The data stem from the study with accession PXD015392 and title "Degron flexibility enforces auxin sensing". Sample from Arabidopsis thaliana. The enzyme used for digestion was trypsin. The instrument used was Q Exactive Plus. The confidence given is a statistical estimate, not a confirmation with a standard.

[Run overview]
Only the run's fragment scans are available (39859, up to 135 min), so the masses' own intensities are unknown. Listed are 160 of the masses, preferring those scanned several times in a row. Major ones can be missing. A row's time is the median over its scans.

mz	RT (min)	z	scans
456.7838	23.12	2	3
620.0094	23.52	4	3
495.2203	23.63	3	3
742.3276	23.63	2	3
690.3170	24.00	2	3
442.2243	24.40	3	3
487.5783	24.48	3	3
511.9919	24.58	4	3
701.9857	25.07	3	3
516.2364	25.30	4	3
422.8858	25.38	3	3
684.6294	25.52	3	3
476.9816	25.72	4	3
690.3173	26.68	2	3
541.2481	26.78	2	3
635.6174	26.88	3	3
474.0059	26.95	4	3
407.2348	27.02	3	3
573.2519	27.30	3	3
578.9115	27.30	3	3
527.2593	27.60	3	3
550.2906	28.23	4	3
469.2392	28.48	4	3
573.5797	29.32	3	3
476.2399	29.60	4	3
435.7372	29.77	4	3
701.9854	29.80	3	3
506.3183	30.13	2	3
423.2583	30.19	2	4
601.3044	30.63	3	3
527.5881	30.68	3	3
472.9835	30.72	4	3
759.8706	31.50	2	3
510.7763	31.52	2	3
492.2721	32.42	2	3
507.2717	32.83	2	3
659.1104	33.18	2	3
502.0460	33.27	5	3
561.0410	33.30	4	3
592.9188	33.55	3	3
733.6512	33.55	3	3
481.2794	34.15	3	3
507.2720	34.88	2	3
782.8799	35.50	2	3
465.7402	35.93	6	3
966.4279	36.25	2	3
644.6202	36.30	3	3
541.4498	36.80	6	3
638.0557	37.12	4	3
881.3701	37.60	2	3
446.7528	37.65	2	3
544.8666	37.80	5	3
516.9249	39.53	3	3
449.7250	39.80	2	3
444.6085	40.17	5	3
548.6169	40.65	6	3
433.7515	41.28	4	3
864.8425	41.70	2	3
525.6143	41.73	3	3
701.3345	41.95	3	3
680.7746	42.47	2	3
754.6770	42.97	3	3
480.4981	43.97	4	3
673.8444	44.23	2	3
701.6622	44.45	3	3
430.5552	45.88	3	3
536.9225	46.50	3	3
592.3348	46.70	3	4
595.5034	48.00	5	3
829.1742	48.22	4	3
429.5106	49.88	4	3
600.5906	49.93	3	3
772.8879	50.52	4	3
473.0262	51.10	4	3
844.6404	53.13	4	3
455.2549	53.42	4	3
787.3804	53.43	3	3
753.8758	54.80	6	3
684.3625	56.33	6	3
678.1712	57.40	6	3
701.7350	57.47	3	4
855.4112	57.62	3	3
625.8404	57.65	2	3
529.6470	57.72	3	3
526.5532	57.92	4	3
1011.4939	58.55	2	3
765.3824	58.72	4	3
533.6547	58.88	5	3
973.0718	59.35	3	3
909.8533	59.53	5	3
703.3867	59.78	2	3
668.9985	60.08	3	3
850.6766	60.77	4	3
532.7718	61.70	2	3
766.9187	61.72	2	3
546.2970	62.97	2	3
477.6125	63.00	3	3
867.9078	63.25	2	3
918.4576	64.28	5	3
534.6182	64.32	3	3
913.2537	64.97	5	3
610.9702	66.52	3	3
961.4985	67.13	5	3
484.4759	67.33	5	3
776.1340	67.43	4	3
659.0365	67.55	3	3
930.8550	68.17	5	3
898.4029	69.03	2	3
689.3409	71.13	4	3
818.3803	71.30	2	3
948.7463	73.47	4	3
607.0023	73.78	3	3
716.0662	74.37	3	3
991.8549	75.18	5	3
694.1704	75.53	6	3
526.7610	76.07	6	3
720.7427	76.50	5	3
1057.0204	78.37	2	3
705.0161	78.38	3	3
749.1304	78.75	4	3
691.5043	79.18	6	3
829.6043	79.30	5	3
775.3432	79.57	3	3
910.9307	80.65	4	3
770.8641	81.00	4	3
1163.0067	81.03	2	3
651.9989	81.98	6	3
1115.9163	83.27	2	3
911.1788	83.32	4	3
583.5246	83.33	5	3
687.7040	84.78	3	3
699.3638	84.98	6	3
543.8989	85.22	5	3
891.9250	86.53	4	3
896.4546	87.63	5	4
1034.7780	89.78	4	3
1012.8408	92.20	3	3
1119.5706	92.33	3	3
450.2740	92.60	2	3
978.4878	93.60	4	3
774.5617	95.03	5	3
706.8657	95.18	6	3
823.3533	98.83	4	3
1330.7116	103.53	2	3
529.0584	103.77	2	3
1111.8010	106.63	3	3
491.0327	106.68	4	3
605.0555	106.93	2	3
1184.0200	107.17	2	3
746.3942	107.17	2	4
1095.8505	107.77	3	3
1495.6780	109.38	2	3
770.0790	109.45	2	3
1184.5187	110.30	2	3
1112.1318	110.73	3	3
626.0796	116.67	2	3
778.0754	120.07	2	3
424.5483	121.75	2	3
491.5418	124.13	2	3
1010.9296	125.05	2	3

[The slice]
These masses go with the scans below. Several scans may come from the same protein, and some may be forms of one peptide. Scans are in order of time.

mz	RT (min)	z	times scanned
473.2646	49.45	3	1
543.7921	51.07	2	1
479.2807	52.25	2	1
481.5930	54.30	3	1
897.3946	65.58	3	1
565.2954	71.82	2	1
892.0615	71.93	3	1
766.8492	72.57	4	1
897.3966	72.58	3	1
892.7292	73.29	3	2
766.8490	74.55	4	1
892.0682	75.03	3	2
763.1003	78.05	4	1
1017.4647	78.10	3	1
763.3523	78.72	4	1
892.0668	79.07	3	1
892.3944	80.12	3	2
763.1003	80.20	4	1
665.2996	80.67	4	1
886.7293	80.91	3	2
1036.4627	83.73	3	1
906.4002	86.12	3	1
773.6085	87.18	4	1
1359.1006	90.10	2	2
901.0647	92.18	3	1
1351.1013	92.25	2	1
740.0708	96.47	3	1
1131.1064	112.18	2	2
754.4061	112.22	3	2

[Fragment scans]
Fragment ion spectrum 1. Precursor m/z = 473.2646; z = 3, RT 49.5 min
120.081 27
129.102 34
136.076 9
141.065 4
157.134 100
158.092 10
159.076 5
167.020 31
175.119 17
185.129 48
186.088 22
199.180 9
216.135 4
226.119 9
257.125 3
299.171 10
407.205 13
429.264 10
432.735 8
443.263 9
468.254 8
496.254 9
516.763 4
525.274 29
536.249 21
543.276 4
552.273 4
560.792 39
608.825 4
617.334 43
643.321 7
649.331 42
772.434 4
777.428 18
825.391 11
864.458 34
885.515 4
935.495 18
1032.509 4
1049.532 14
Potential peptides:
- ALLANASKLETMR - secure
Annotated peaks: int. AS-H2O 141.065, a_2+ 157.134, y_1-NH3+ 158.092, int. AS 159.076, y_1+ 175.119, b_2+ 185.129, int. AN 186.088, int. SK 216.135, int. ANA 257.125, int. LAN 299.171, y_3+ 407.205, y_7++ 432.735, y_8++ 468.254, y_9-NH3++ 516.763, y_9++ 525.274, y_4+ 536.249, y_10-NH3++ 552.273, y_10++ 560.792, y_11-NH3++ 608.825, y_11++ 617.334, y_5+ 649.331, y_6+ 777.428, y_7+ 864.458, y_8+ 935.495, y_9-NH3+ 1032.509, y_9+ 1049.532

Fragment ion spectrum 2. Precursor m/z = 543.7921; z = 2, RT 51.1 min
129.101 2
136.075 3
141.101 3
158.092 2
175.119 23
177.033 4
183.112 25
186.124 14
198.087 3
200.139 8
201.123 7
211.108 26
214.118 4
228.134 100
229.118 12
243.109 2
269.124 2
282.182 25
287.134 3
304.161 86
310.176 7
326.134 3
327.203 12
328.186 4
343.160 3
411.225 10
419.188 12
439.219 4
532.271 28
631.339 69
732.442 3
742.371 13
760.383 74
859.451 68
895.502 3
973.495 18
Potential peptides:
- LNVEVIDER - secure
Annotated peaks: y_1-NH3+ 158.092, y_1+ 175.119, int. NV-CO 186.124, a_2+ 200.139, int. VE-CO 201.123, b_2-NH3+ 211.108, int. NV 214.118, b_2+ 228.134, int. VE 229.118, y_2-NH3+ 287.134, y_2+ 304.161, b_3-NH3+ 310.176, b_3+ 327.203, int. VEV 328.186, int. NVE 343.160, y_3+ 419.188, b_4-NH3+ 439.219, y_4+ 532.271, y_5+ 631.339, y_6-H2O+ 742.371, y_6+ 760.383, y_7+ 859.451, y_8+ 973.495

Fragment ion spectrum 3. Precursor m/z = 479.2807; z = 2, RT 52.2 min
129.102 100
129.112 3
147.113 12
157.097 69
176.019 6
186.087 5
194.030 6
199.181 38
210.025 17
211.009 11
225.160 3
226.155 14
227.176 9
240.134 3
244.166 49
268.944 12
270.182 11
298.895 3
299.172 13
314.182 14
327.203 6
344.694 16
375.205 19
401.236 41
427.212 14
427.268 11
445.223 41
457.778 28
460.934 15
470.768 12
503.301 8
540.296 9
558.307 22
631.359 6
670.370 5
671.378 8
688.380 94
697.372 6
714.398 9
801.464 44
Potential peptides:
- [+43.0058]-LLGQKMPK - probable
Annotated peaks: a_1+ 129.102, y_1+ 147.113, b_1+ 157.097, int. GQ 186.087, y_2-H2O+ 226.155, y_2+ 244.166, b_2+ 270.182, int. LGQ 299.172, int. GQK 314.182, b_3+ 327.203, y_6++ 344.694, y_3+ 375.205, y_7++ 401.236, int. LGQK 427.268, int. GQKM 445.223, parent-NH3++ 470.768, y_4+ 503.301, y_5+ 631.359, y_6+ 688.380, b_6-NH3+ 697.372, b_6+ 714.398, y_7+ 801.464

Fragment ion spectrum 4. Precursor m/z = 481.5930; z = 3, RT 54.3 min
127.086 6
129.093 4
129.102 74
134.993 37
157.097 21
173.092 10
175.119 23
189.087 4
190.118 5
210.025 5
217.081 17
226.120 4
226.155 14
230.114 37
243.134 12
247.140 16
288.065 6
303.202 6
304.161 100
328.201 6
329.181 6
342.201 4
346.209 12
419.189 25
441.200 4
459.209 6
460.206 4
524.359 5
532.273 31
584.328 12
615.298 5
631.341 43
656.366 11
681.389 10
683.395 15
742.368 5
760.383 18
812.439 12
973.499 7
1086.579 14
Compared with scan 2, the neutral mass is about 356.19 Da heavier. The peaks in common include that scan's y_1+, y_2+, y_3+, y_4+, y_5+, y_6+ and y_8+. Shifted by that mass: that scan's b_2+ to 584.328 (b_5+ here), b_3+ to 683.395 (b_6+ here).
Potential peptides:
- MPKLNVEVIDER - secure
Annotated peaks: y_1+ 175.119, int. PK 226.155, y_2+ 304.161, b_6++ 342.201, y_3+ 419.189, y_4+ 532.273, b_5+ 584.328, y_5+ 631.341, y_11++ 656.366, int. PKLNVE 681.389, b_6+ 683.395, y_6-H2O+ 742.368, y_6+ 760.383, b_7+ 812.439, y_8+ 973.499, y_9+ 1086.579

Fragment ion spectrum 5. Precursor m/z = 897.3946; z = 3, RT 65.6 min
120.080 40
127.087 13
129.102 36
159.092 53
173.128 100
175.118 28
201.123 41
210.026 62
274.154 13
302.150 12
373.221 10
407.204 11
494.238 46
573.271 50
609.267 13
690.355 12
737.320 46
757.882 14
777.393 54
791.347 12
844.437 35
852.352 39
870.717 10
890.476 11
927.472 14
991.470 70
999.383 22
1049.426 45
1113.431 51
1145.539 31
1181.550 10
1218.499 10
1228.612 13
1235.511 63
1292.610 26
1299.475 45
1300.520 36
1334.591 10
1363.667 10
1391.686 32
Potential peptides:
- TVAGPRFDM[+15.9949]PGFVWNM[+15.9949]DQDSTMR - secure
Annotated peaks: imm F 120.080, imm W 159.092, a_2+ 173.128, y_1+ 175.118, b_2+ 201.123, int. PGF 302.150, y_3+ 407.204, y_4+ 494.238, b_11++ 573.271, y_5+ 609.267, y_6+ 737.320, b_8+ 844.437, y_7+ 852.352, b_9-CH4SO+ 927.472, b_9+ 991.470, y_8+ 999.383, y_9-CH4SO+ 1049.426, y_9+ 1113.431, b_11+ 1145.539, b_12-CH4SO+ 1228.612, y_10-CH4SO+ 1235.511, b_12+ 1292.610, b_13+ 1391.686

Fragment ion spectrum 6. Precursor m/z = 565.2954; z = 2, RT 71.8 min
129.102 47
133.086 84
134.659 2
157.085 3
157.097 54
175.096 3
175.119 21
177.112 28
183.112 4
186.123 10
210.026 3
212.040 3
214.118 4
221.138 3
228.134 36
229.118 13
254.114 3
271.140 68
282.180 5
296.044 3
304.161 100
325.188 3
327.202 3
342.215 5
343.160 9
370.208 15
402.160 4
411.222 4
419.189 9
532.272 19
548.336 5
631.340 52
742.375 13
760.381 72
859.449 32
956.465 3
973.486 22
Compared with scan 2, the neutral mass is about 43.01 Da heavier. The peaks in common include scan 2's y_1+, y_2+, y_3+, y_4+, y_5+, y_6+, y_7+ and y_8+. Shifted by that mass: scan 2's b_2+ to 271.140, b_3+ to 370.208.
Potential peptides:
- [+43.0058]-LNVEVIDER - probable
Annotated peaks: a_1+ 129.102, b_1+ 157.097, y_1+ 175.119, int. NV-CO 186.123, int. NV 214.118, int. VE 229.118, b_2-NH3+ 254.114, b_2+ 271.140, y_2+ 304.161, a_3+ 342.215, int. NVE 343.160, b_3+ 370.208, y_3-NH3+ 402.160, y_3+ 419.189, y_4+ 532.272, y_5+ 631.340, y_6-H2O+ 742.375, y_6+ 760.381, y_7+ 859.449, y_8-NH3+ 956.465, y_8+ 973.486

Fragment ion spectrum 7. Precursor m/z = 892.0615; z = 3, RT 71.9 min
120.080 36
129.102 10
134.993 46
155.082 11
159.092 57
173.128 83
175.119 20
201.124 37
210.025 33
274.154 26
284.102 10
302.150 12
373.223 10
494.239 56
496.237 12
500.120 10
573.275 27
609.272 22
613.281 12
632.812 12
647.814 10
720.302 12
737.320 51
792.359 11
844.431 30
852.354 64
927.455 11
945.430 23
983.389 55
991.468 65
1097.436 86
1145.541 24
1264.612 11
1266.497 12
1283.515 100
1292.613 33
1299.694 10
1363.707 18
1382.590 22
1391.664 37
Compared with scan 5, the neutral mass is about 16.00 Da lighter. Shared peaks include scan 5's b_11+, b_11++, b_12+, y_1+, y_4+, y_5+, y_6+ and y_7+. Moved by the same mass: scan 5's y_8+ to 983.389, y_9+ to 1097.436.
Potential peptides:
- TVAGPRFDM[+15.9949]PGFVWNMDQDSTMR - secure
Annotated peaks: imm F 120.080, int. GP 155.082, imm W 159.092, a_2+ 173.128, y_1+ 175.119, b_2+ 201.124, int. PGF 302.150, y_4+ 494.239, b_9++ 496.237, b_11++ 573.275, y_5+ 609.272, y_6-NH3+ 720.302, y_6+ 737.320, b_8+ 844.431, y_7+ 852.354, y_8+ 983.389, b_9+ 991.468, y_9+ 1097.436, b_11+ 1145.541, a_12+ 1264.612, y_10-NH3+ 1266.497, y_10+ 1283.515, b_12+ 1292.613, y_11+ 1382.590

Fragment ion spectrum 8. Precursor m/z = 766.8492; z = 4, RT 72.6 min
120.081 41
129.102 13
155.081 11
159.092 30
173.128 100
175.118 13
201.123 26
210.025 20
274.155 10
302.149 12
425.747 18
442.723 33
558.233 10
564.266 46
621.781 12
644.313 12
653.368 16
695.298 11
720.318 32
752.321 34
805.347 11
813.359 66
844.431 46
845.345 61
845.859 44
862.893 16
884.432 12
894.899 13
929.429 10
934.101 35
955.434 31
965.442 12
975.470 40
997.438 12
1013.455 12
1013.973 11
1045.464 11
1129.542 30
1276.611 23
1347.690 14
Against scan 5, the neutral mass is about 374.21 Da heavier. Shared peaks include that scan's b_2+, b_8+ and y_1+.
Potential peptides:
- TVAGPRFDMPGFVWNM[+15.9949]DQDSTMRFSR - probable
Annotated peaks: imm F 120.081, int. GP 155.081, imm W 159.092, a_2+ 173.128, y_1+ 175.118, b_2+ 201.123, y_4-H2O++ 274.155, int. PGF 302.149, y_7++ 442.723, y_9++ 564.266, y_10++ 621.781, y_11++ 695.298, y_12-CH4SO++ 720.318, y_12++ 752.321, b_8+ 844.431, y_14-CH4SO++ 862.893, y_7+ 884.432, y_14++ 894.899, y_24+++ 955.434, b_9+ 975.470, y_17++ 1045.464, b_11+ 1129.542, b_12+ 1276.611

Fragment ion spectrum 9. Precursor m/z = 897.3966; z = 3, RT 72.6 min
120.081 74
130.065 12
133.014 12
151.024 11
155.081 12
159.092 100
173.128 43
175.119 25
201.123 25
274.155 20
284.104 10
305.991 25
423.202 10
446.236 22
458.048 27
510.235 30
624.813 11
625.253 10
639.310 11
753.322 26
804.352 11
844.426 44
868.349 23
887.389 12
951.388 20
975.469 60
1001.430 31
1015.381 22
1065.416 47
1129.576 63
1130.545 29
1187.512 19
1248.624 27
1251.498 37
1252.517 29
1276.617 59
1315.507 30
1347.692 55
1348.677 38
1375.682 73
The same precursor as scan 5, but 7 min later. A modification may sit on another residue here, which would move the fragments between the two sites. Recurring here: that scan's b_2+, b_8+ and y_1+.
Potential peptides:
- TVAGPRFDMPGFVWNM[+15.9949]DQDSTM[+15.9949]R - secure
Annotated peaks: imm F 120.081, int. GP 155.081, imm W 159.092, a_2+ 173.128, y_1+ 175.119, b_2+ 201.123, y_3+ 423.202, y_4-CH4SO+ 446.236, y_4+ 510.235, y_5+ 625.253, y_6+ 753.322, y_7-CH4SO+ 804.352, b_8+ 844.426, y_7+ 868.349, y_8-CH4SO+ 951.388, b_9+ 975.469, y_8+ 1015.381, a_12+ 1248.624, y_10-CH4SO+ 1251.498, b_12+ 1276.617, y_10+ 1315.507, a_13+ 1347.692, b_13+ 1375.682

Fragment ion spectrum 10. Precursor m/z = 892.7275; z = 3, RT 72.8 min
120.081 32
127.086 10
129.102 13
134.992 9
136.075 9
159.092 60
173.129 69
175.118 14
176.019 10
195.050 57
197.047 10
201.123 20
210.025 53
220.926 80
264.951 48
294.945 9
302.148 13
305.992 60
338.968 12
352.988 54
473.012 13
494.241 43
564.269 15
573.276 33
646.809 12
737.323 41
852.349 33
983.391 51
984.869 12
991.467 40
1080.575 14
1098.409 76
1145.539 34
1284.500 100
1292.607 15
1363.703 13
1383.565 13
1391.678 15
Potential peptides:
- TVAGPRFDM[+15.9949]PGFVWN[+0.9840]MDQDSTMR selected as M+1 - probable
Annotated peaks: imm F 120.081, imm W 159.092, a_2+ 173.129, y_1+ 175.118, b_2+ 201.123, int. PGF 302.148, y_4+ 494.241, b_11-H2O++ 564.269, b_11++ 573.276, b_12++ 646.809, y_6+ 737.323, y_7+ 852.349, y_8+ 983.391, b_9+ 991.467, y_9+ 1098.409, b_11+ 1145.539, y_10+ 1284.500, b_12+ 1292.607, y_11+ 1383.565, b_13+ 1391.678

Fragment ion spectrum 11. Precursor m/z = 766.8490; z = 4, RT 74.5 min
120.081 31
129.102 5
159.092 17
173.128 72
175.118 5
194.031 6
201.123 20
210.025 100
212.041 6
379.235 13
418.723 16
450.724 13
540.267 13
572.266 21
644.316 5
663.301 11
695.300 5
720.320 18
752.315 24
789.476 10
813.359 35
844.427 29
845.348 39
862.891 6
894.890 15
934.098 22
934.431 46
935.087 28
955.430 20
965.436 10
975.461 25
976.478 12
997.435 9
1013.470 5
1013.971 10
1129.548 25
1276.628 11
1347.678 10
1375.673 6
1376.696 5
The same precursor as scan 8, but 2 min later. A modification may sit on another residue here, which would move the fragments between the two sites. The peaks in common include scan 8's b_9+, b_11+, b_12+, y_1+, y_11++, y_12++, y_14++ and y_24+++.
Potential peptides:
- TVAGPRFDMPGFVWNMDQDSTM[+15.9949]RFSR - probable
Annotated peaks: imm F 120.081, imm W 159.092, a_2+ 173.128, y_1+ 175.118, b_2+ 201.123, y_7-CH4SO++ 418.723, y_7++ 450.724, y_9-CH4SO++ 540.267, y_9++ 572.266, y_11-CH4SO++ 663.301, y_11++ 695.300, y_12-CH4SO++ 720.320, y_12++ 752.315, y_13-CH4SO++ 813.359, b_8+ 844.427, y_13++ 845.348, y_14-CH4SO++ 862.891, y_14++ 894.890, b_24+++ 935.087, y_24+++ 955.430, b_9+ 975.461, y_8-H2O+ 997.435, b_11+ 1129.548, b_12+ 1276.628, b_13+ 1375.673

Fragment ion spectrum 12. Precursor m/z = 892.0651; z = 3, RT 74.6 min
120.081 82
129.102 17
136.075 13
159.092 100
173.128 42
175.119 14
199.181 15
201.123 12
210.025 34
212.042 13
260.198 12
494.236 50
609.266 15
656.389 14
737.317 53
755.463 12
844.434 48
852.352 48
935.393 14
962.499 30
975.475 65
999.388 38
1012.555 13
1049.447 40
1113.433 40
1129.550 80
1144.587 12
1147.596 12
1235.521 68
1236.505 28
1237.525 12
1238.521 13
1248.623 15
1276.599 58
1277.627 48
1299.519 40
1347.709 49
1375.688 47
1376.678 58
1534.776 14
The same precursor as scan 7, but 3 min later. A modification may sit on another residue here, which would move the fragments between the two sites. Recurring here: that scan's b_2+, b_8+, y_1+, y_4+, y_5+, y_6+ and y_7+.
Potential peptides:
- TVAGPRFDMPGFVWNM[+15.9949]DQDSTMR - secure
Annotated peaks: imm F 120.081, imm W 159.092, a_2+ 173.128, y_1+ 175.119, b_2+ 201.123, y_4+ 494.236, y_5+ 609.266, y_6+ 737.317, b_8+ 844.434, y_7+ 852.352, y_8-CH4SO+ 935.393, b_9+ 975.475, y_8+ 999.388, y_9+ 1113.433, b_11+ 1129.550, y_21++ 1237.525, a_12+ 1248.623, b_12+ 1276.599, y_10+ 1299.519, b_13+ 1375.688

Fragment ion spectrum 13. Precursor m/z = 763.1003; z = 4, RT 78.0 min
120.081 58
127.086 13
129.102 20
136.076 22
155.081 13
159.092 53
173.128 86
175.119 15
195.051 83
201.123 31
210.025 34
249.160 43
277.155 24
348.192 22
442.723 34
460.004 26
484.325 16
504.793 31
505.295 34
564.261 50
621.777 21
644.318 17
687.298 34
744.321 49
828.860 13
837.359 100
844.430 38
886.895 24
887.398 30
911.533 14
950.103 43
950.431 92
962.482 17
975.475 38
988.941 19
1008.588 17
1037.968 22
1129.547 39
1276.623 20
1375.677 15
Potential peptides:
- TVAGPRFDMPGFVWNMDQDSTMRFSR selected as M+1 - secure
Annotated peaks: imm F 120.081, int. GP-CO 127.086, int. GP 155.081, imm W 159.092, a_2+ 173.128, y_1+ 175.119, b_2+ 201.123, y_7++ 442.723, y_9++ 564.261, y_10++ 621.777, y_11++ 687.298, y_12++ 744.321, y_13++ 837.359, b_8+ 844.430, y_14++ 886.895, y_14++ isotope 887.398, y_24+++ 950.103, y_24+++ isotope 950.431, b_9+ 975.475, y_16++ 988.941, b_11+ 1129.547, b_12+ 1276.623, b_13+ 1375.677

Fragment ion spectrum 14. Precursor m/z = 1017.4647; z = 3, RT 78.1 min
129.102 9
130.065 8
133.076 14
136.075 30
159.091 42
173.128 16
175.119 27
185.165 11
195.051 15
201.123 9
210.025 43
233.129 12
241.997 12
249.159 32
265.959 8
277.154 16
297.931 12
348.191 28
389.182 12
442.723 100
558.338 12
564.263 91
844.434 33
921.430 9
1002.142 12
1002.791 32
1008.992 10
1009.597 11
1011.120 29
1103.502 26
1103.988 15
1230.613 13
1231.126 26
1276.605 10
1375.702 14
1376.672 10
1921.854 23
Potential peptides:
- TVAGPRFDMPGFVWN[+0.9840]MDQDSTMRFSR selected as M+1 - uncertain
- TVAGPRFDMPGFVWNMDQDSTMRFSR selected as M+2 - uncertain
Annotated peaks (first sequence): imm W 159.091, a_2+ 173.128, y_1+ 175.119, b_2+ 201.123, y_7++ 442.723, y_9++ 564.263, b_8+ 844.434, parent-H2O+++ 1011.120, b_12+ 1276.605, b_13+ 1375.702

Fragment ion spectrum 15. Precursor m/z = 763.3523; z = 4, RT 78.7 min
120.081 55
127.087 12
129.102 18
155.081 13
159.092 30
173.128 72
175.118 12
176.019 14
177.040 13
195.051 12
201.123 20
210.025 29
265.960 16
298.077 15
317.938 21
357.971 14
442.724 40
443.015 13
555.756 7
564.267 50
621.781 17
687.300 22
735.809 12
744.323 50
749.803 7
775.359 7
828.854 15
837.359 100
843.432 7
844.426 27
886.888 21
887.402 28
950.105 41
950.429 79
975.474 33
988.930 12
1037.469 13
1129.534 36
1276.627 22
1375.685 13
Potential peptides:
- TVAGPRFDMPGFVWNMDQDSTMRFSR selected as M+2 - secure
Annotated peaks: imm F 120.081, int. GP-CO 127.087, int. GP 155.081, imm W 159.092, a_2+ 173.128, y_1+ 175.118, b_2+ 201.123, y_7++ 442.724, y_9-NH3++ 555.756, y_9++ 564.267, y_10++ 621.781, y_11++ 687.300, y_12-NH3++ 735.809, y_12++ 744.323, y_13-NH3++ 828.854, y_13++ 837.359, b_8+ 844.426, y_14++ 886.888, y_24+++ 950.105, b_9+ 975.474, y_16++ 988.930, y_17++ 1037.469, b_11+ 1129.534, b_12+ 1276.627, b_13+ 1375.685

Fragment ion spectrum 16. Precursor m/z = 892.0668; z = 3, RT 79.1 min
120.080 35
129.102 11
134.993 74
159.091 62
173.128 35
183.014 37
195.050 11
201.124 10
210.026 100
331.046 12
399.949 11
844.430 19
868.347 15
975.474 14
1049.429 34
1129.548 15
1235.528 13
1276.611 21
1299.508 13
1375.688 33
The same precursor as scan 12, but 4 min later. A modification may sit on another residue here, which would move the fragments between the two sites. The peaks in common include scan 12's b_2+, b_8+, b_9+, b_11+, b_12+, b_13+ and y_10+.
Potential peptides:
- TVAGPRFDMPGFVWNMDQDSTM[+15.9949]R - favoured
- TVAGPRFDMPGFVWNM[+15.9949]DQDSTMR - outside chance
Annotated peaks (first sequence): imm F 120.080, imm W 159.091, a_2+ 173.128, b_2+ 201.124, b_8+ 844.430, y_7+ 868.347, b_9+ 975.474, y_9-CH4SO+ 1049.429, b_11+ 1129.548, b_12+ 1276.611, y_10+ 1299.508, b_13+ 1375.688

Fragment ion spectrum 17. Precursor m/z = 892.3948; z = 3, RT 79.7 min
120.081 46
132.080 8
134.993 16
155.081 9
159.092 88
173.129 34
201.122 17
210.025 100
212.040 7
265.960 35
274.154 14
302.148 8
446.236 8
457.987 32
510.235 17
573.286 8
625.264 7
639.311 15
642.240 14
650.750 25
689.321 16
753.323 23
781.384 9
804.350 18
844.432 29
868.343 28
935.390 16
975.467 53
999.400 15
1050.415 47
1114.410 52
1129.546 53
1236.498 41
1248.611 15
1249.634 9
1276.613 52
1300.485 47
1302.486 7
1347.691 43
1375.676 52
Against scan 12, this peptide measures about 0.99 Da heavier. Shared peaks include that scan's b_2+, b_8+, b_9+, b_11+, b_12+, b_13+ and y_8+. Moved by the same mass: that scan's y_9+ to 1114.410, y_10+ to 1300.485.
Potential peptides:
- TVAGPRFDMPGFVWN[+0.9840]MDQDSTM[+15.9949]R - probable
Annotated peaks: imm F 120.081, int. GP 155.081, imm W 159.092, a_2+ 173.129, b_2+ 201.122, int. PGF 302.148, y_4-CH4SO+ 446.236, y_4+ 510.235, y_5+ 625.264, y_10-NH3++ 642.240, y_10++ 650.750, y_6-CH4SO+ 689.321, y_6+ 753.323, b_14++ 781.384, y_7-CH4SO+ 804.350, b_8+ 844.432, y_7+ 868.343, y_8-CH4SO+ 935.390, b_9+ 975.467, y_8+ 999.400, y_9-CH4SO+ 1050.415, y_9+ 1114.410, b_11+ 1129.546, y_10-CH4SO+ 1236.498, a_12+ 1248.611, b_12+ 1276.613, y_10+ 1300.485, a_13+ 1347.691, b_13+ 1375.676

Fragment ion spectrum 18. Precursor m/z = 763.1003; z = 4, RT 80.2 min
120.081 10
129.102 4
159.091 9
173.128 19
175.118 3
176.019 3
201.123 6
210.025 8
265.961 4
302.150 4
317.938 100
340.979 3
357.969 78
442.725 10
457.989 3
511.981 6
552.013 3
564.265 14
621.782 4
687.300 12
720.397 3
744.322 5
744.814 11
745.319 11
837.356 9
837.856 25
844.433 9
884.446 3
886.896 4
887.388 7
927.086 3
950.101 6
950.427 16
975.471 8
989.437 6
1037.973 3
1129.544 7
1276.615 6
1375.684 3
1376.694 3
Relative to scan 11, the neutral mass is about 14.99 Da lighter. Shared peaks include scan 11's b_2+, b_8+, b_9+, b_11+, b_12+, b_13+ and y_1+. Moved by the same mass, divided by the ion's charge: scan 11's y_12++ to 744.814, y_13++ to 837.856, y_14++ to 887.388, y_24+++ to 950.427.
Potential peptides:
- TVAGPRFDMPGFVWN[+0.9840]MDQDSTMRFSR - secure
Annotated peaks: imm F 120.081, imm W 159.091, a_2+ 173.128, y_1+ 175.118, b_2+ 201.123, int. PGF 302.150, y_7++ 442.725, y_9++ 564.265, y_10++ 621.782, y_11++ 687.300, y_12++ 744.814, y_12++ isotope 745.319, y_13++ 837.856, b_8+ 844.433, y_7+ 884.446, y_14++ 887.388, y_24+++ 950.427, b_9+ 975.471, y_16++ 989.437, y_17++ 1037.973, b_11+ 1129.544, b_12+ 1276.615, b_13+ 1375.684, b_13+ isotope 1376.694

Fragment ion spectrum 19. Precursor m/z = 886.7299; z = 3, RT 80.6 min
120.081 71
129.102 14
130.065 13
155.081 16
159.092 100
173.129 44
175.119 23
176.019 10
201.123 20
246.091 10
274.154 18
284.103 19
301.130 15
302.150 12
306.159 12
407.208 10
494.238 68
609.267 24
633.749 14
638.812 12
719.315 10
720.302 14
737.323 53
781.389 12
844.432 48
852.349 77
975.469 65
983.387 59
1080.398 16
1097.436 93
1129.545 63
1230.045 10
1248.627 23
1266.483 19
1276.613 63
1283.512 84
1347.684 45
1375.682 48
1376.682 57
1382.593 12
Compared with scan 7, the neutral mass is about 15.99 Da lighter. The peaks in common include scan 7's y_4+, y_5+, y_6+, y_7+, y_8+, y_9+, y_10+ and y_11+. Moved by the same mass: scan 7's b_9+ to 975.469, b_11+ to 1129.545, b_12+ to 1276.613.
Potential peptides:
- TVAGPRFDMPGFVWNMDQDSTMR - secure
Annotated peaks: imm F 120.081, int. GP 155.081, imm W 159.092, a_2+ 173.129, y_1+ 175.119, b_2+ 201.123, int. NM 246.091, int. WN 301.130, int. PGF 302.150, y_2+ 306.159, y_3+ 407.208, y_4+ 494.238, y_5+ 609.267, y_10-NH3++ 633.749, b_12++ 638.812, y_6-H2O+ 719.315, y_6-NH3+ 720.302, y_6+ 737.323, b_14++ 781.389, b_8+ 844.432, y_7+ 852.349, b_9+ 975.469, y_8+ 983.387, y_9-NH3+ 1080.398, y_9+ 1097.436, b_11+ 1129.545, a_12+ 1248.627, y_10-NH3+ 1266.483, b_12+ 1276.613, y_10+ 1283.512, a_13+ 1347.684, b_13+ 1375.682, b_13+ isotope 1376.682, y_11+ 1382.593

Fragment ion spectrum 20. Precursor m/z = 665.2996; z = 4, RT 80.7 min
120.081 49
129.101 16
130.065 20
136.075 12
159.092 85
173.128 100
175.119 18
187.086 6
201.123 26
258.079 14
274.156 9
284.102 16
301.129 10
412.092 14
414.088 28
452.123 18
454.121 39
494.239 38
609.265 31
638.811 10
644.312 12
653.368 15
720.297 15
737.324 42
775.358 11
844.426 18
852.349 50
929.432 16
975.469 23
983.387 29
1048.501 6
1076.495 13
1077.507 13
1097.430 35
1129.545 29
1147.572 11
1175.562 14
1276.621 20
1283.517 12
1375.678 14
The same neutral mass as scan 19, in a different charge state and at about the same time. Shared peaks include that scan's y_1+, y_4+, y_5+, y_6+, y_7+, y_8+, y_9+ and y_10+.
Potential peptides:
- TVAGPRFDMPGFVWNMDQDSTMR - secure
Annotated peaks: imm F 120.081, imm W 159.092, a_2+ 173.128, y_1+ 175.119, b_2+ 201.123, int. WN 301.129, y_4+ 494.239, y_5+ 609.265, b_12++ 638.811, y_6-NH3+ 720.297, y_6+ 737.324, b_8+ 844.426, y_7+ 852.349, b_9+ 975.469, y_8+ 983.387, y_9+ 1097.430, b_11+ 1129.545, b_12+ 1276.621, y_10+ 1283.517, b_13+ 1375.678

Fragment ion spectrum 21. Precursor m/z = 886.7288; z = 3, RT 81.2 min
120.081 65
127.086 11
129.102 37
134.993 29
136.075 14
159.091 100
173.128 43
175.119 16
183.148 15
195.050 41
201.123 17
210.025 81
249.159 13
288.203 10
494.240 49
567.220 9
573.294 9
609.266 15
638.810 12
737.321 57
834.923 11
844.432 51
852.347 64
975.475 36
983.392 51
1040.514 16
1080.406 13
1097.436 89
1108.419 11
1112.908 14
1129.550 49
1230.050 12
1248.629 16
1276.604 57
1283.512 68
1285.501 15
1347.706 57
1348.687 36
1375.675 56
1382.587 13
Same precursor as scan 19. Recurring here: that scan's y_4+, y_5+, y_6+, y_7+, y_8+, y_9+, y_10+ and y_11+.
Potential peptides:
- TVAGPRFDMPGFVWNMDQDSTMR - probable
Annotated peaks: imm F 120.081, imm W 159.091, a_2+ 173.128, y_1+ 175.119, b_2+ 201.123, y_4+ 494.240, y_5+ 609.266, b_12++ 638.810, y_6+ 737.321, b_8+ 844.432, y_7+ 852.347, b_9+ 975.475, y_8+ 983.392, y_9-NH3+ 1080.406, y_9+ 1097.436, b_11+ 1129.550, b_12+ 1276.604, y_10+ 1283.512, b_13+ 1375.675, y_11+ 1382.587

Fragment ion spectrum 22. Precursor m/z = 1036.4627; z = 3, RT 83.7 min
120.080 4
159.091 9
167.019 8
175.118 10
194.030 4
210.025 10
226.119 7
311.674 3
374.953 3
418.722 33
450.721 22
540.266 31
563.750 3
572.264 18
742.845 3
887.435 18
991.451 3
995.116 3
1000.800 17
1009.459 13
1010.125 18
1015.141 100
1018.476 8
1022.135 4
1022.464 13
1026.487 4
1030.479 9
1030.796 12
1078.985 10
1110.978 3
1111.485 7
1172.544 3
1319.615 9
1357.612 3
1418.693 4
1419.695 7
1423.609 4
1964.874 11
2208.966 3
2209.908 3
Potential peptides:
- [+43.0058]-TVAGPRFDMPGFVWNMDQDSTM[+15.9949]RFSR - outside chance
Annotated peaks: imm F 120.080, imm W 159.091, y_1+ 175.118, b_2-H2O+ 226.119, y_7-CH4SO++ 418.722, y_7++ 450.721, y_9-CH4SO++ 540.266, y_9-NH3++ 563.750, y_9++ 572.264, b_8+ 887.435, parent-CH4SO+++ 1015.141, b_9+ 1018.476, parent-NH3+++ 1030.796, y_18-CH4SO++ 1078.985, y_18++ 1110.978, y_18++ isotope 1111.485, b_11+ 1172.544, b_12+ 1319.615, b_13+ 1418.693, b_13+ isotope 1419.695, b_24++ 1423.609, b_17+ 1964.874

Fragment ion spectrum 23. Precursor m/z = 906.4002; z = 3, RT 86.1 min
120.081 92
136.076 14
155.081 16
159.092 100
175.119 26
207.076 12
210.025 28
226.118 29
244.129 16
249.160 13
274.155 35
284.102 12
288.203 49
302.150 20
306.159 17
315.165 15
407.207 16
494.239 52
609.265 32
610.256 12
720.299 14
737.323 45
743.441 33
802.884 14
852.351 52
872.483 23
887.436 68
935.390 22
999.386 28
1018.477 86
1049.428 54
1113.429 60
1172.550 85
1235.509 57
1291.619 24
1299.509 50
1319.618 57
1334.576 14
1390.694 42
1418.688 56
Compared with scan 5, the neutral mass is about 27.02 Da heavier. The peaks in common include scan 5's y_1+, y_3+, y_4+, y_5+, y_6+, y_7+, y_8+ and y_9+. Moved by the same mass: that scan's b_9+ to 1018.477, b_11+ to 1172.550, b_12+ to 1319.618, b_13+ to 1418.688.
Potential peptides:
- [+43.0058]-TVAGPRFDMPGFVWNM[+15.9949]DQDSTMR - probable
Annotated peaks: imm F 120.081, int. GP 155.081, imm W 159.092, y_1+ 175.119, b_2-H2O+ 226.118, b_2+ 244.129, int. PGF 302.150, y_2+ 306.159, b_3+ 315.165, y_3+ 407.207, y_4+ 494.239, y_5+ 609.265, y_6-NH3+ 720.299, y_6+ 737.323, b_14++ 802.884, y_7+ 852.351, b_8+ 887.436, y_8-CH4SO+ 935.390, y_8+ 999.386, b_9+ 1018.477, y_9-CH4SO+ 1049.428, y_9+ 1113.429, b_11+ 1172.550, y_10-CH4SO+ 1235.509, a_12+ 1291.619, y_10+ 1299.509, b_12+ 1319.618, y_11-CH4SO+ 1334.576, a_13+ 1390.694, b_13+ 1418.688

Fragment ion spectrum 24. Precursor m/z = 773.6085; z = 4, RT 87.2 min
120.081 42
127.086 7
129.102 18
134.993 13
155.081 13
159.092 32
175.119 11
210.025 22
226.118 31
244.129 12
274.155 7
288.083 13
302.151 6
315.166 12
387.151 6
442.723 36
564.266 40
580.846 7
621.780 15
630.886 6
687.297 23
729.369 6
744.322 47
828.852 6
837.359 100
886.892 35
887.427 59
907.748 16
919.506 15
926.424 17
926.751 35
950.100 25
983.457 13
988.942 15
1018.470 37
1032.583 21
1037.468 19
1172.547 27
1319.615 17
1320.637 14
Against scan 8, the neutral mass is about 27.04 Da heavier. Recurring here: that scan's y_1+, y_7++, y_9++ and y_10++.
Potential peptides:
- [+43.0058]-TVAGPRFDMPGFVWNMDQDSTMRFSR - probable
Annotated peaks: imm F 120.081, int. GP-CO 127.086, int. GP 155.081, imm W 159.092, y_1+ 175.119, b_2-H2O+ 226.118, b_2+ 244.129, y_4-H2O++ 274.155, int. PGF 302.151, b_3+ 315.166, y_7++ 442.723, y_9++ 564.266, y_10++ 621.780, y_11++ 687.297, y_12++ 744.322, y_13-NH3++ 828.852, y_13++ 837.359, y_14++ 886.892, b_8+ 887.427, y_23+++ 926.424, y_23+++ isotope 926.751, y_24+++ 950.100, y_16++ 988.942, b_9+ 1018.470, y_17++ 1037.468, b_11+ 1172.547, b_12+ 1319.615

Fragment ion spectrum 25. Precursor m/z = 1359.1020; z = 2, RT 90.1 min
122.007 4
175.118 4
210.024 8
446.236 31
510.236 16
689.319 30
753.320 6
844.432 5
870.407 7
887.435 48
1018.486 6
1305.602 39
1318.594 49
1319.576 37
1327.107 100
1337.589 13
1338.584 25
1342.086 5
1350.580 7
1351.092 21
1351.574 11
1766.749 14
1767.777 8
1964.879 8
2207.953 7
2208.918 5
Potential peptides:
- [+43.0058]-TVAGPRFDMPGFVWNMDQDSTM[+15.9949]R - outside chance
Annotated peaks: y_1+ 175.118, y_4-CH4SO+ 446.236, y_4+ 510.236, y_6-CH4SO+ 689.319, y_6+ 753.320, b_8-NH3+ 870.407, b_8+ 887.435, b_9+ 1018.486, parent-CH4SO++ 1327.107, parent-NH3++ 1350.580, parent-NH3++ isotope 1351.092, b_17+ 1964.879, b_19+ 2207.953

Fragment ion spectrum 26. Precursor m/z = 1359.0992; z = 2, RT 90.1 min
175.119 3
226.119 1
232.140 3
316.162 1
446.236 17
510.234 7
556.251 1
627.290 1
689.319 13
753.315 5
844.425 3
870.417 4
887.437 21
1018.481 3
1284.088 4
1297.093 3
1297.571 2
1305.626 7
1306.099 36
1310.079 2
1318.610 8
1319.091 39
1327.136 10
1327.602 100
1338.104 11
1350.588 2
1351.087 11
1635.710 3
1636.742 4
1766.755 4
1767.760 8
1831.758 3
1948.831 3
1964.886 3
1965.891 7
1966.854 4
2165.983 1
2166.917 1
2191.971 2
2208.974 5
Potential peptides:
- [+43.0058]-TVAGPRFDMPGFVWNMDQDSTM[+15.9949]R - outside chance
Annotated peaks: y_1+ 175.119, b_2-H2O+ 226.119, y_4-CH4SO+ 446.236, y_4+ 510.234, y_6-CH4SO+ 689.319, y_6+ 753.315, b_8-NH3+ 870.417, b_8+ 887.437, b_9+ 1018.481, parent-NH3++ 1350.588, y_15-CH4SO+ 1766.755, y_15-CH4SO+ isotope 1767.760, b_17+ 1964.886, b_17+ isotope 1965.891

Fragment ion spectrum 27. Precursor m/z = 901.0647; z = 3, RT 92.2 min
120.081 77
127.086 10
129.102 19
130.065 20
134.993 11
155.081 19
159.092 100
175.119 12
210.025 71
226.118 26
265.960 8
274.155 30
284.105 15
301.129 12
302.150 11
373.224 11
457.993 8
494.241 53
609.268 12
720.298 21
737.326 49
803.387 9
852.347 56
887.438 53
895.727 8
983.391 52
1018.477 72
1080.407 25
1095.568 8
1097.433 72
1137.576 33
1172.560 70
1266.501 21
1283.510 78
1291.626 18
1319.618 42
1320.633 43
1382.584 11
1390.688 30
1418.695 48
Relative to scan 23, this peptide measures about 16.01 Da lighter. Recurring here: scan 23's b_11+, b_12+, b_13+, y_1+, y_4+, y_5+, y_6+ and y_7+. Moved by the same mass: that scan's y_8+ to 983.391, y_9+ to 1097.433, y_10+ to 1283.510.
Potential peptides:
- [+43.0058]-TVAGPRFDMPGFVWNMDQDSTMR - probable
Annotated peaks: imm F 120.081, int. GP-CO 127.086, int. GP 155.081, imm W 159.092, y_1+ 175.119, b_2-H2O+ 226.118, int. WN 301.129, int. PGF 302.150, y_4+ 494.241, y_5+ 609.268, y_6-NH3+ 720.298, y_6+ 737.326, y_7+ 852.347, b_8+ 887.438, y_8+ 983.391, b_9+ 1018.477, y_9-NH3+ 1080.407, y_9+ 1097.433, b_11+ 1172.560, y_10-NH3+ 1266.501, y_10+ 1283.510, a_12+ 1291.626, b_12+ 1319.618, y_11+ 1382.584, a_13+ 1390.688, b_13+ 1418.695

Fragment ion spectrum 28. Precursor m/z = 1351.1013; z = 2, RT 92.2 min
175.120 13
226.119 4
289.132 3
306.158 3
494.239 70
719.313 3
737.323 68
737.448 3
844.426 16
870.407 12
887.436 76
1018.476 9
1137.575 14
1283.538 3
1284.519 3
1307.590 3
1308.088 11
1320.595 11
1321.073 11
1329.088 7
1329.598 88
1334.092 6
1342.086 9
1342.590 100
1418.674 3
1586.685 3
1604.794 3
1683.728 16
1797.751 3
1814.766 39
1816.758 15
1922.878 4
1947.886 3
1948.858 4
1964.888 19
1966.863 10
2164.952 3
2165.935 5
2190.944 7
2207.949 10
Potential peptides:
- [+43.0058]-TVAGPRFDMPGFVWNMDQDSTMR - outside chance
Annotated peaks: y_1+ 175.120, b_2-H2O+ 226.119, y_2-NH3+ 289.132, y_2+ 306.158, y_4+ 494.239, y_6-H2O+ 719.313, y_6+ 737.323, b_8-NH3+ 870.407, b_8+ 887.436, b_9+ 1018.476, y_10+ 1283.538, parent-H2O++ 1342.086, parent-NH3++ 1342.590, b_13+ 1418.674, y_13+ 1586.685, b_14+ 1604.794, y_14+ 1683.728, y_15-NH3+ 1797.751, y_15+ 1814.766, b_17-NH3+ 1947.886, b_17+ 1964.888, b_19-NH3+ 2190.944, b_19+ 2207.949

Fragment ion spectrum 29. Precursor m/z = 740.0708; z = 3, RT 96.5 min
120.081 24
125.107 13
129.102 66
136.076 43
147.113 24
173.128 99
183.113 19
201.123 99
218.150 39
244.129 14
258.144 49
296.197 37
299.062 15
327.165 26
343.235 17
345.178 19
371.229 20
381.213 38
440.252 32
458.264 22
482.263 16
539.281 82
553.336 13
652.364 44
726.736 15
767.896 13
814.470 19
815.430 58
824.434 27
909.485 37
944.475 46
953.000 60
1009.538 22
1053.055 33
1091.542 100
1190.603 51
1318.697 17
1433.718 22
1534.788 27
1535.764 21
Potential peptides:
- LSLSGLLTDKVFEYIGTYAK - secure
Annotated peaks: imm F 120.081, y_1-H2O+ 129.102, imm Y 136.076, y_1+ 147.113, a_2+ 173.128, b_2-H2O+ 183.113, b_2+ 201.123, y_2+ 218.150, int. DK 244.129, int. LSG 258.144, b_3-H2O+ 296.197, int. TDK-H2O 327.165, int. TDK 345.178, int. LSGL 371.229, y_3+ 381.213, b_5-H2O+ 440.252, b_5+ 458.264, y_4+ 482.263, y_5+ 539.281, b_6-H2O+ 553.336, y_6+ 652.364, y_13++ 767.896, y_7+ 815.430, y_14++ 824.434, y_16++ 909.485, y_8+ 944.475, y_17++ 953.000, y_18++ 1009.538, y_19++ 1053.055, y_9+ 1091.542, y_10+ 1190.603, y_11+ 1318.697, y_12+ 1433.718, y_13+ 1534.788

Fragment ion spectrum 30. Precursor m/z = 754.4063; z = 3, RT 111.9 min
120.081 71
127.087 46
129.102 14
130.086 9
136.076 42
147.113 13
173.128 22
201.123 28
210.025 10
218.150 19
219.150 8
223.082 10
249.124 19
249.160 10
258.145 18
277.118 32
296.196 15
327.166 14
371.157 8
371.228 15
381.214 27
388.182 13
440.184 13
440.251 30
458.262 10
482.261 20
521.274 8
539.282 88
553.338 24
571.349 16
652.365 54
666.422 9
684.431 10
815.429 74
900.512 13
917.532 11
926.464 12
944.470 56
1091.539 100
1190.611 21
Potential peptides: unidentified

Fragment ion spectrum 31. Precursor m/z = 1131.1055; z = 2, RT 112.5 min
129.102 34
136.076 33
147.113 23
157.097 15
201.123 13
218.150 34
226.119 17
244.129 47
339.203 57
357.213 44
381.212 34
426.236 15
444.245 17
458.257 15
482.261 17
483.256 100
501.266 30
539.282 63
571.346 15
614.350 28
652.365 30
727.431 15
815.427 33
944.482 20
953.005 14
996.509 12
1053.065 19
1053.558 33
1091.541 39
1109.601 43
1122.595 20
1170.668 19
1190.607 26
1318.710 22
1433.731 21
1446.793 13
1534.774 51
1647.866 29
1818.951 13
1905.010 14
Relative to scan 29, this peptide measures about 43.01 Da heavier. The peaks in common include that scan's y_8+, y_9+, y_10+, y_11+, y_12+, y_13+, y_17++ and y_19++. Shifted by that mass: scan 29's b_2+ to 244.129, b_5+ to 501.266.
Potential peptides:
- [+43.0058]-LSLSGLLTDKVFEYIGTYAK - probable
Annotated peaks: a_1+ 129.102, imm Y 136.076, y_1+ 147.113, b_1+ 157.097, y_2-NH3+ 201.123, y_2+ 218.150, b_2-H2O+ 226.119, b_2+ 244.129, b_3-H2O+ 339.203, b_3+ 357.213, y_3+ 381.212, b_4-H2O+ 426.236, b_4+ 444.245, int. LTDK 458.257, y_4+ 482.261, b_5-H2O+ 483.256, b_5+ 501.266, y_5+ 539.282, b_6+ 614.350, y_6+ 652.365, b_7+ 727.431, y_7+ 815.427, y_8+ 944.482, y_17++ 953.005, y_19++ 1053.065, y_19++ isotope 1053.558, y_9+ 1091.541, parent-NH3++ 1122.595, b_11+ 1170.668, y_10+ 1190.607, y_11+ 1318.710, y_12+ 1433.731, b_13+ 1446.793, y_13+ 1534.774, y_14+ 1647.866, y_17+ 1905.010

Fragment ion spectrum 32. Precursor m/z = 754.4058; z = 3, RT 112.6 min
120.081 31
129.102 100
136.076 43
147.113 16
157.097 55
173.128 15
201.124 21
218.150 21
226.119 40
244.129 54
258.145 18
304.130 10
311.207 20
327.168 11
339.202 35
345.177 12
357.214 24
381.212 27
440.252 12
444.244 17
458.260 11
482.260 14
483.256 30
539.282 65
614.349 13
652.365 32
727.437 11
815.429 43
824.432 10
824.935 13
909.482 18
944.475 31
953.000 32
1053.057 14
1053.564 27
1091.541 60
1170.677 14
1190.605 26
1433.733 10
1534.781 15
Same neutral mass as scan 31, at another charge and at about the same time. The peaks in common include that scan's y_7+, y_8+, y_9+, y_10+, y_12+, y_13+, y_17++ and y_19++.
Potential peptides:
- [+43.0058]-LSLSGLLTDKVFEYIGTYAK - probable
Annotated peaks: imm F 120.081, a_1+ 129.102, imm Y 136.076, y_1+ 147.113, b_1+ 157.097, y_2-NH3+ 201.124, y_2+ 218.150, b_2-H2O+ 226.119, b_2+ 244.129, int. LSG 258.145, int. TDK-H2O 327.168, b_3-H2O+ 339.202, int. TDK 345.177, b_3+ 357.214, y_3+ 381.212, b_4+ 444.244, int. LTDK 458.260, y_4+ 482.260, b_5-H2O+ 483.256, y_5+ 539.282, b_6+ 614.349, y_6+ 652.365, b_7+ 727.437, y_7+ 815.429, y_14++ 824.432, y_14++ isotope 824.935, y_16++ 909.482, y_8+ 944.475, y_17++ 953.000, y_19++ 1053.057, y_19++ isotope 1053.564, y_9+ 1091.541, b_11+ 1170.677, y_10+ 1190.605, y_12+ 1433.733, y_13+ 1534.781

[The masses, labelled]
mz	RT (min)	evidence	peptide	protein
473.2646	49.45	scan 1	ALLANASKLETMR	TIR1
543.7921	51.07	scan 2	LNVEVIDER	TIR1
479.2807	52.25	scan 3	[+43.0058]-LLGQKMPK	TIR1
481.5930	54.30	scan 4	MPKLNVEVIDER	TIR1
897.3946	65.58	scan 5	TVAGPRFDM[+15.9949]PGFVWNM[+15.9949]DQDSTMR	TIR1
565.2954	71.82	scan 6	[+43.0058]-LNVEVIDER	TIR1
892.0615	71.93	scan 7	TVAGPRFDM[+15.9949]PGFVWNMDQDSTMR	TIR1
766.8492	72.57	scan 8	TVAGPRFDMPGFVWNM[+15.9949]DQDSTMRFSR	TIR1
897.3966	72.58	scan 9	TVAGPRFDMPGFVWNM[+15.9949]DQDSTM[+15.9949]R	TIR1
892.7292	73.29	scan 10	TVAGPRFDM[+15.9949]PGFVWN[+0.9840]MDQDSTMR selected as M+1	TIR1
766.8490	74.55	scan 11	TVAGPRFDMPGFVWNMDQDSTM[+15.9949]RFSR	TIR1
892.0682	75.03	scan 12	TVAGPRFDMPGFVWNM[+15.9949]DQDSTMR	TIR1
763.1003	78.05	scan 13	TVAGPRFDMPGFVWNMDQDSTMRFSR selected as M+1	TIR1
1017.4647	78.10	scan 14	TVAGPRFDMPGFVWN[+0.9840]MDQDSTMRFSR selected as M+1 (uncertain)	TIR1
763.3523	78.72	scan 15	TVAGPRFDMPGFVWNMDQDSTMRFSR selected as M+2	TIR1
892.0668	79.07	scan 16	TVAGPRFDMPGFVWNMDQDSTM[+15.9949]R (site uncertain)	TIR1
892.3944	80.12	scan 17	TVAGPRFDMPGFVWN[+0.9840]MDQDSTM[+15.9949]R	TIR1
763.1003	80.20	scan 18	TVAGPRFDMPGFVWN[+0.9840]MDQDSTMRFSR	TIR1
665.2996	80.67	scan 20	TVAGPRFDMPGFVWNMDQDSTMR	TIR1
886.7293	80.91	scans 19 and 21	TVAGPRFDMPGFVWNMDQDSTMR	TIR1
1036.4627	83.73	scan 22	[+43.0058]-TVAGPRFDMPGFVWNMDQDSTM[+15.9949]RFSR (only a guess)	TIR1, if the peptide is right
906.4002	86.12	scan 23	[+43.0058]-TVAGPRFDMPGFVWNM[+15.9949]DQDSTMR	TIR1
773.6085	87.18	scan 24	[+43.0058]-TVAGPRFDMPGFVWNMDQDSTMRFSR	TIR1
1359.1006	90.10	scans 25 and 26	[+43.0058]-TVAGPRFDMPGFVWNMDQDSTM[+15.9949]R (only a guess)	TIR1, if the peptide is right
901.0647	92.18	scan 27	[+43.0058]-TVAGPRFDMPGFVWNMDQDSTMR	TIR1
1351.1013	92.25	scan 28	[+43.0058]-TVAGPRFDMPGFVWNMDQDSTMR (only a guess)	TIR1, if the peptide is right
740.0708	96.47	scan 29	LSLSGLLTDKVFEYIGTYAK	TIR1
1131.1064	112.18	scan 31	[+43.0058]-LSLSGLLTDKVFEYIGTYAK	TIR1
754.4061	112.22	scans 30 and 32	[+43.0058]-LSLSGLLTDKVFEYIGTYAK	TIR1

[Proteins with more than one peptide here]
- Scans 1, 2, 3, 4, 5, 6, 7, 8, 9, 10, 11, 12, 13, 14, 15, 16, 17, 18, 19, 20, 21, 23, 24, 27, 29, 31 and 32: 7 peptides of Protein TRANSPORT INHIBITOR RESPONSE 1 (TIR1, Q570C0). These scans cover residues 437-456, 497-509, 525-541 and 561-586 of its 594 residues. Scans 22, 25, 26 and 28 may belong here too.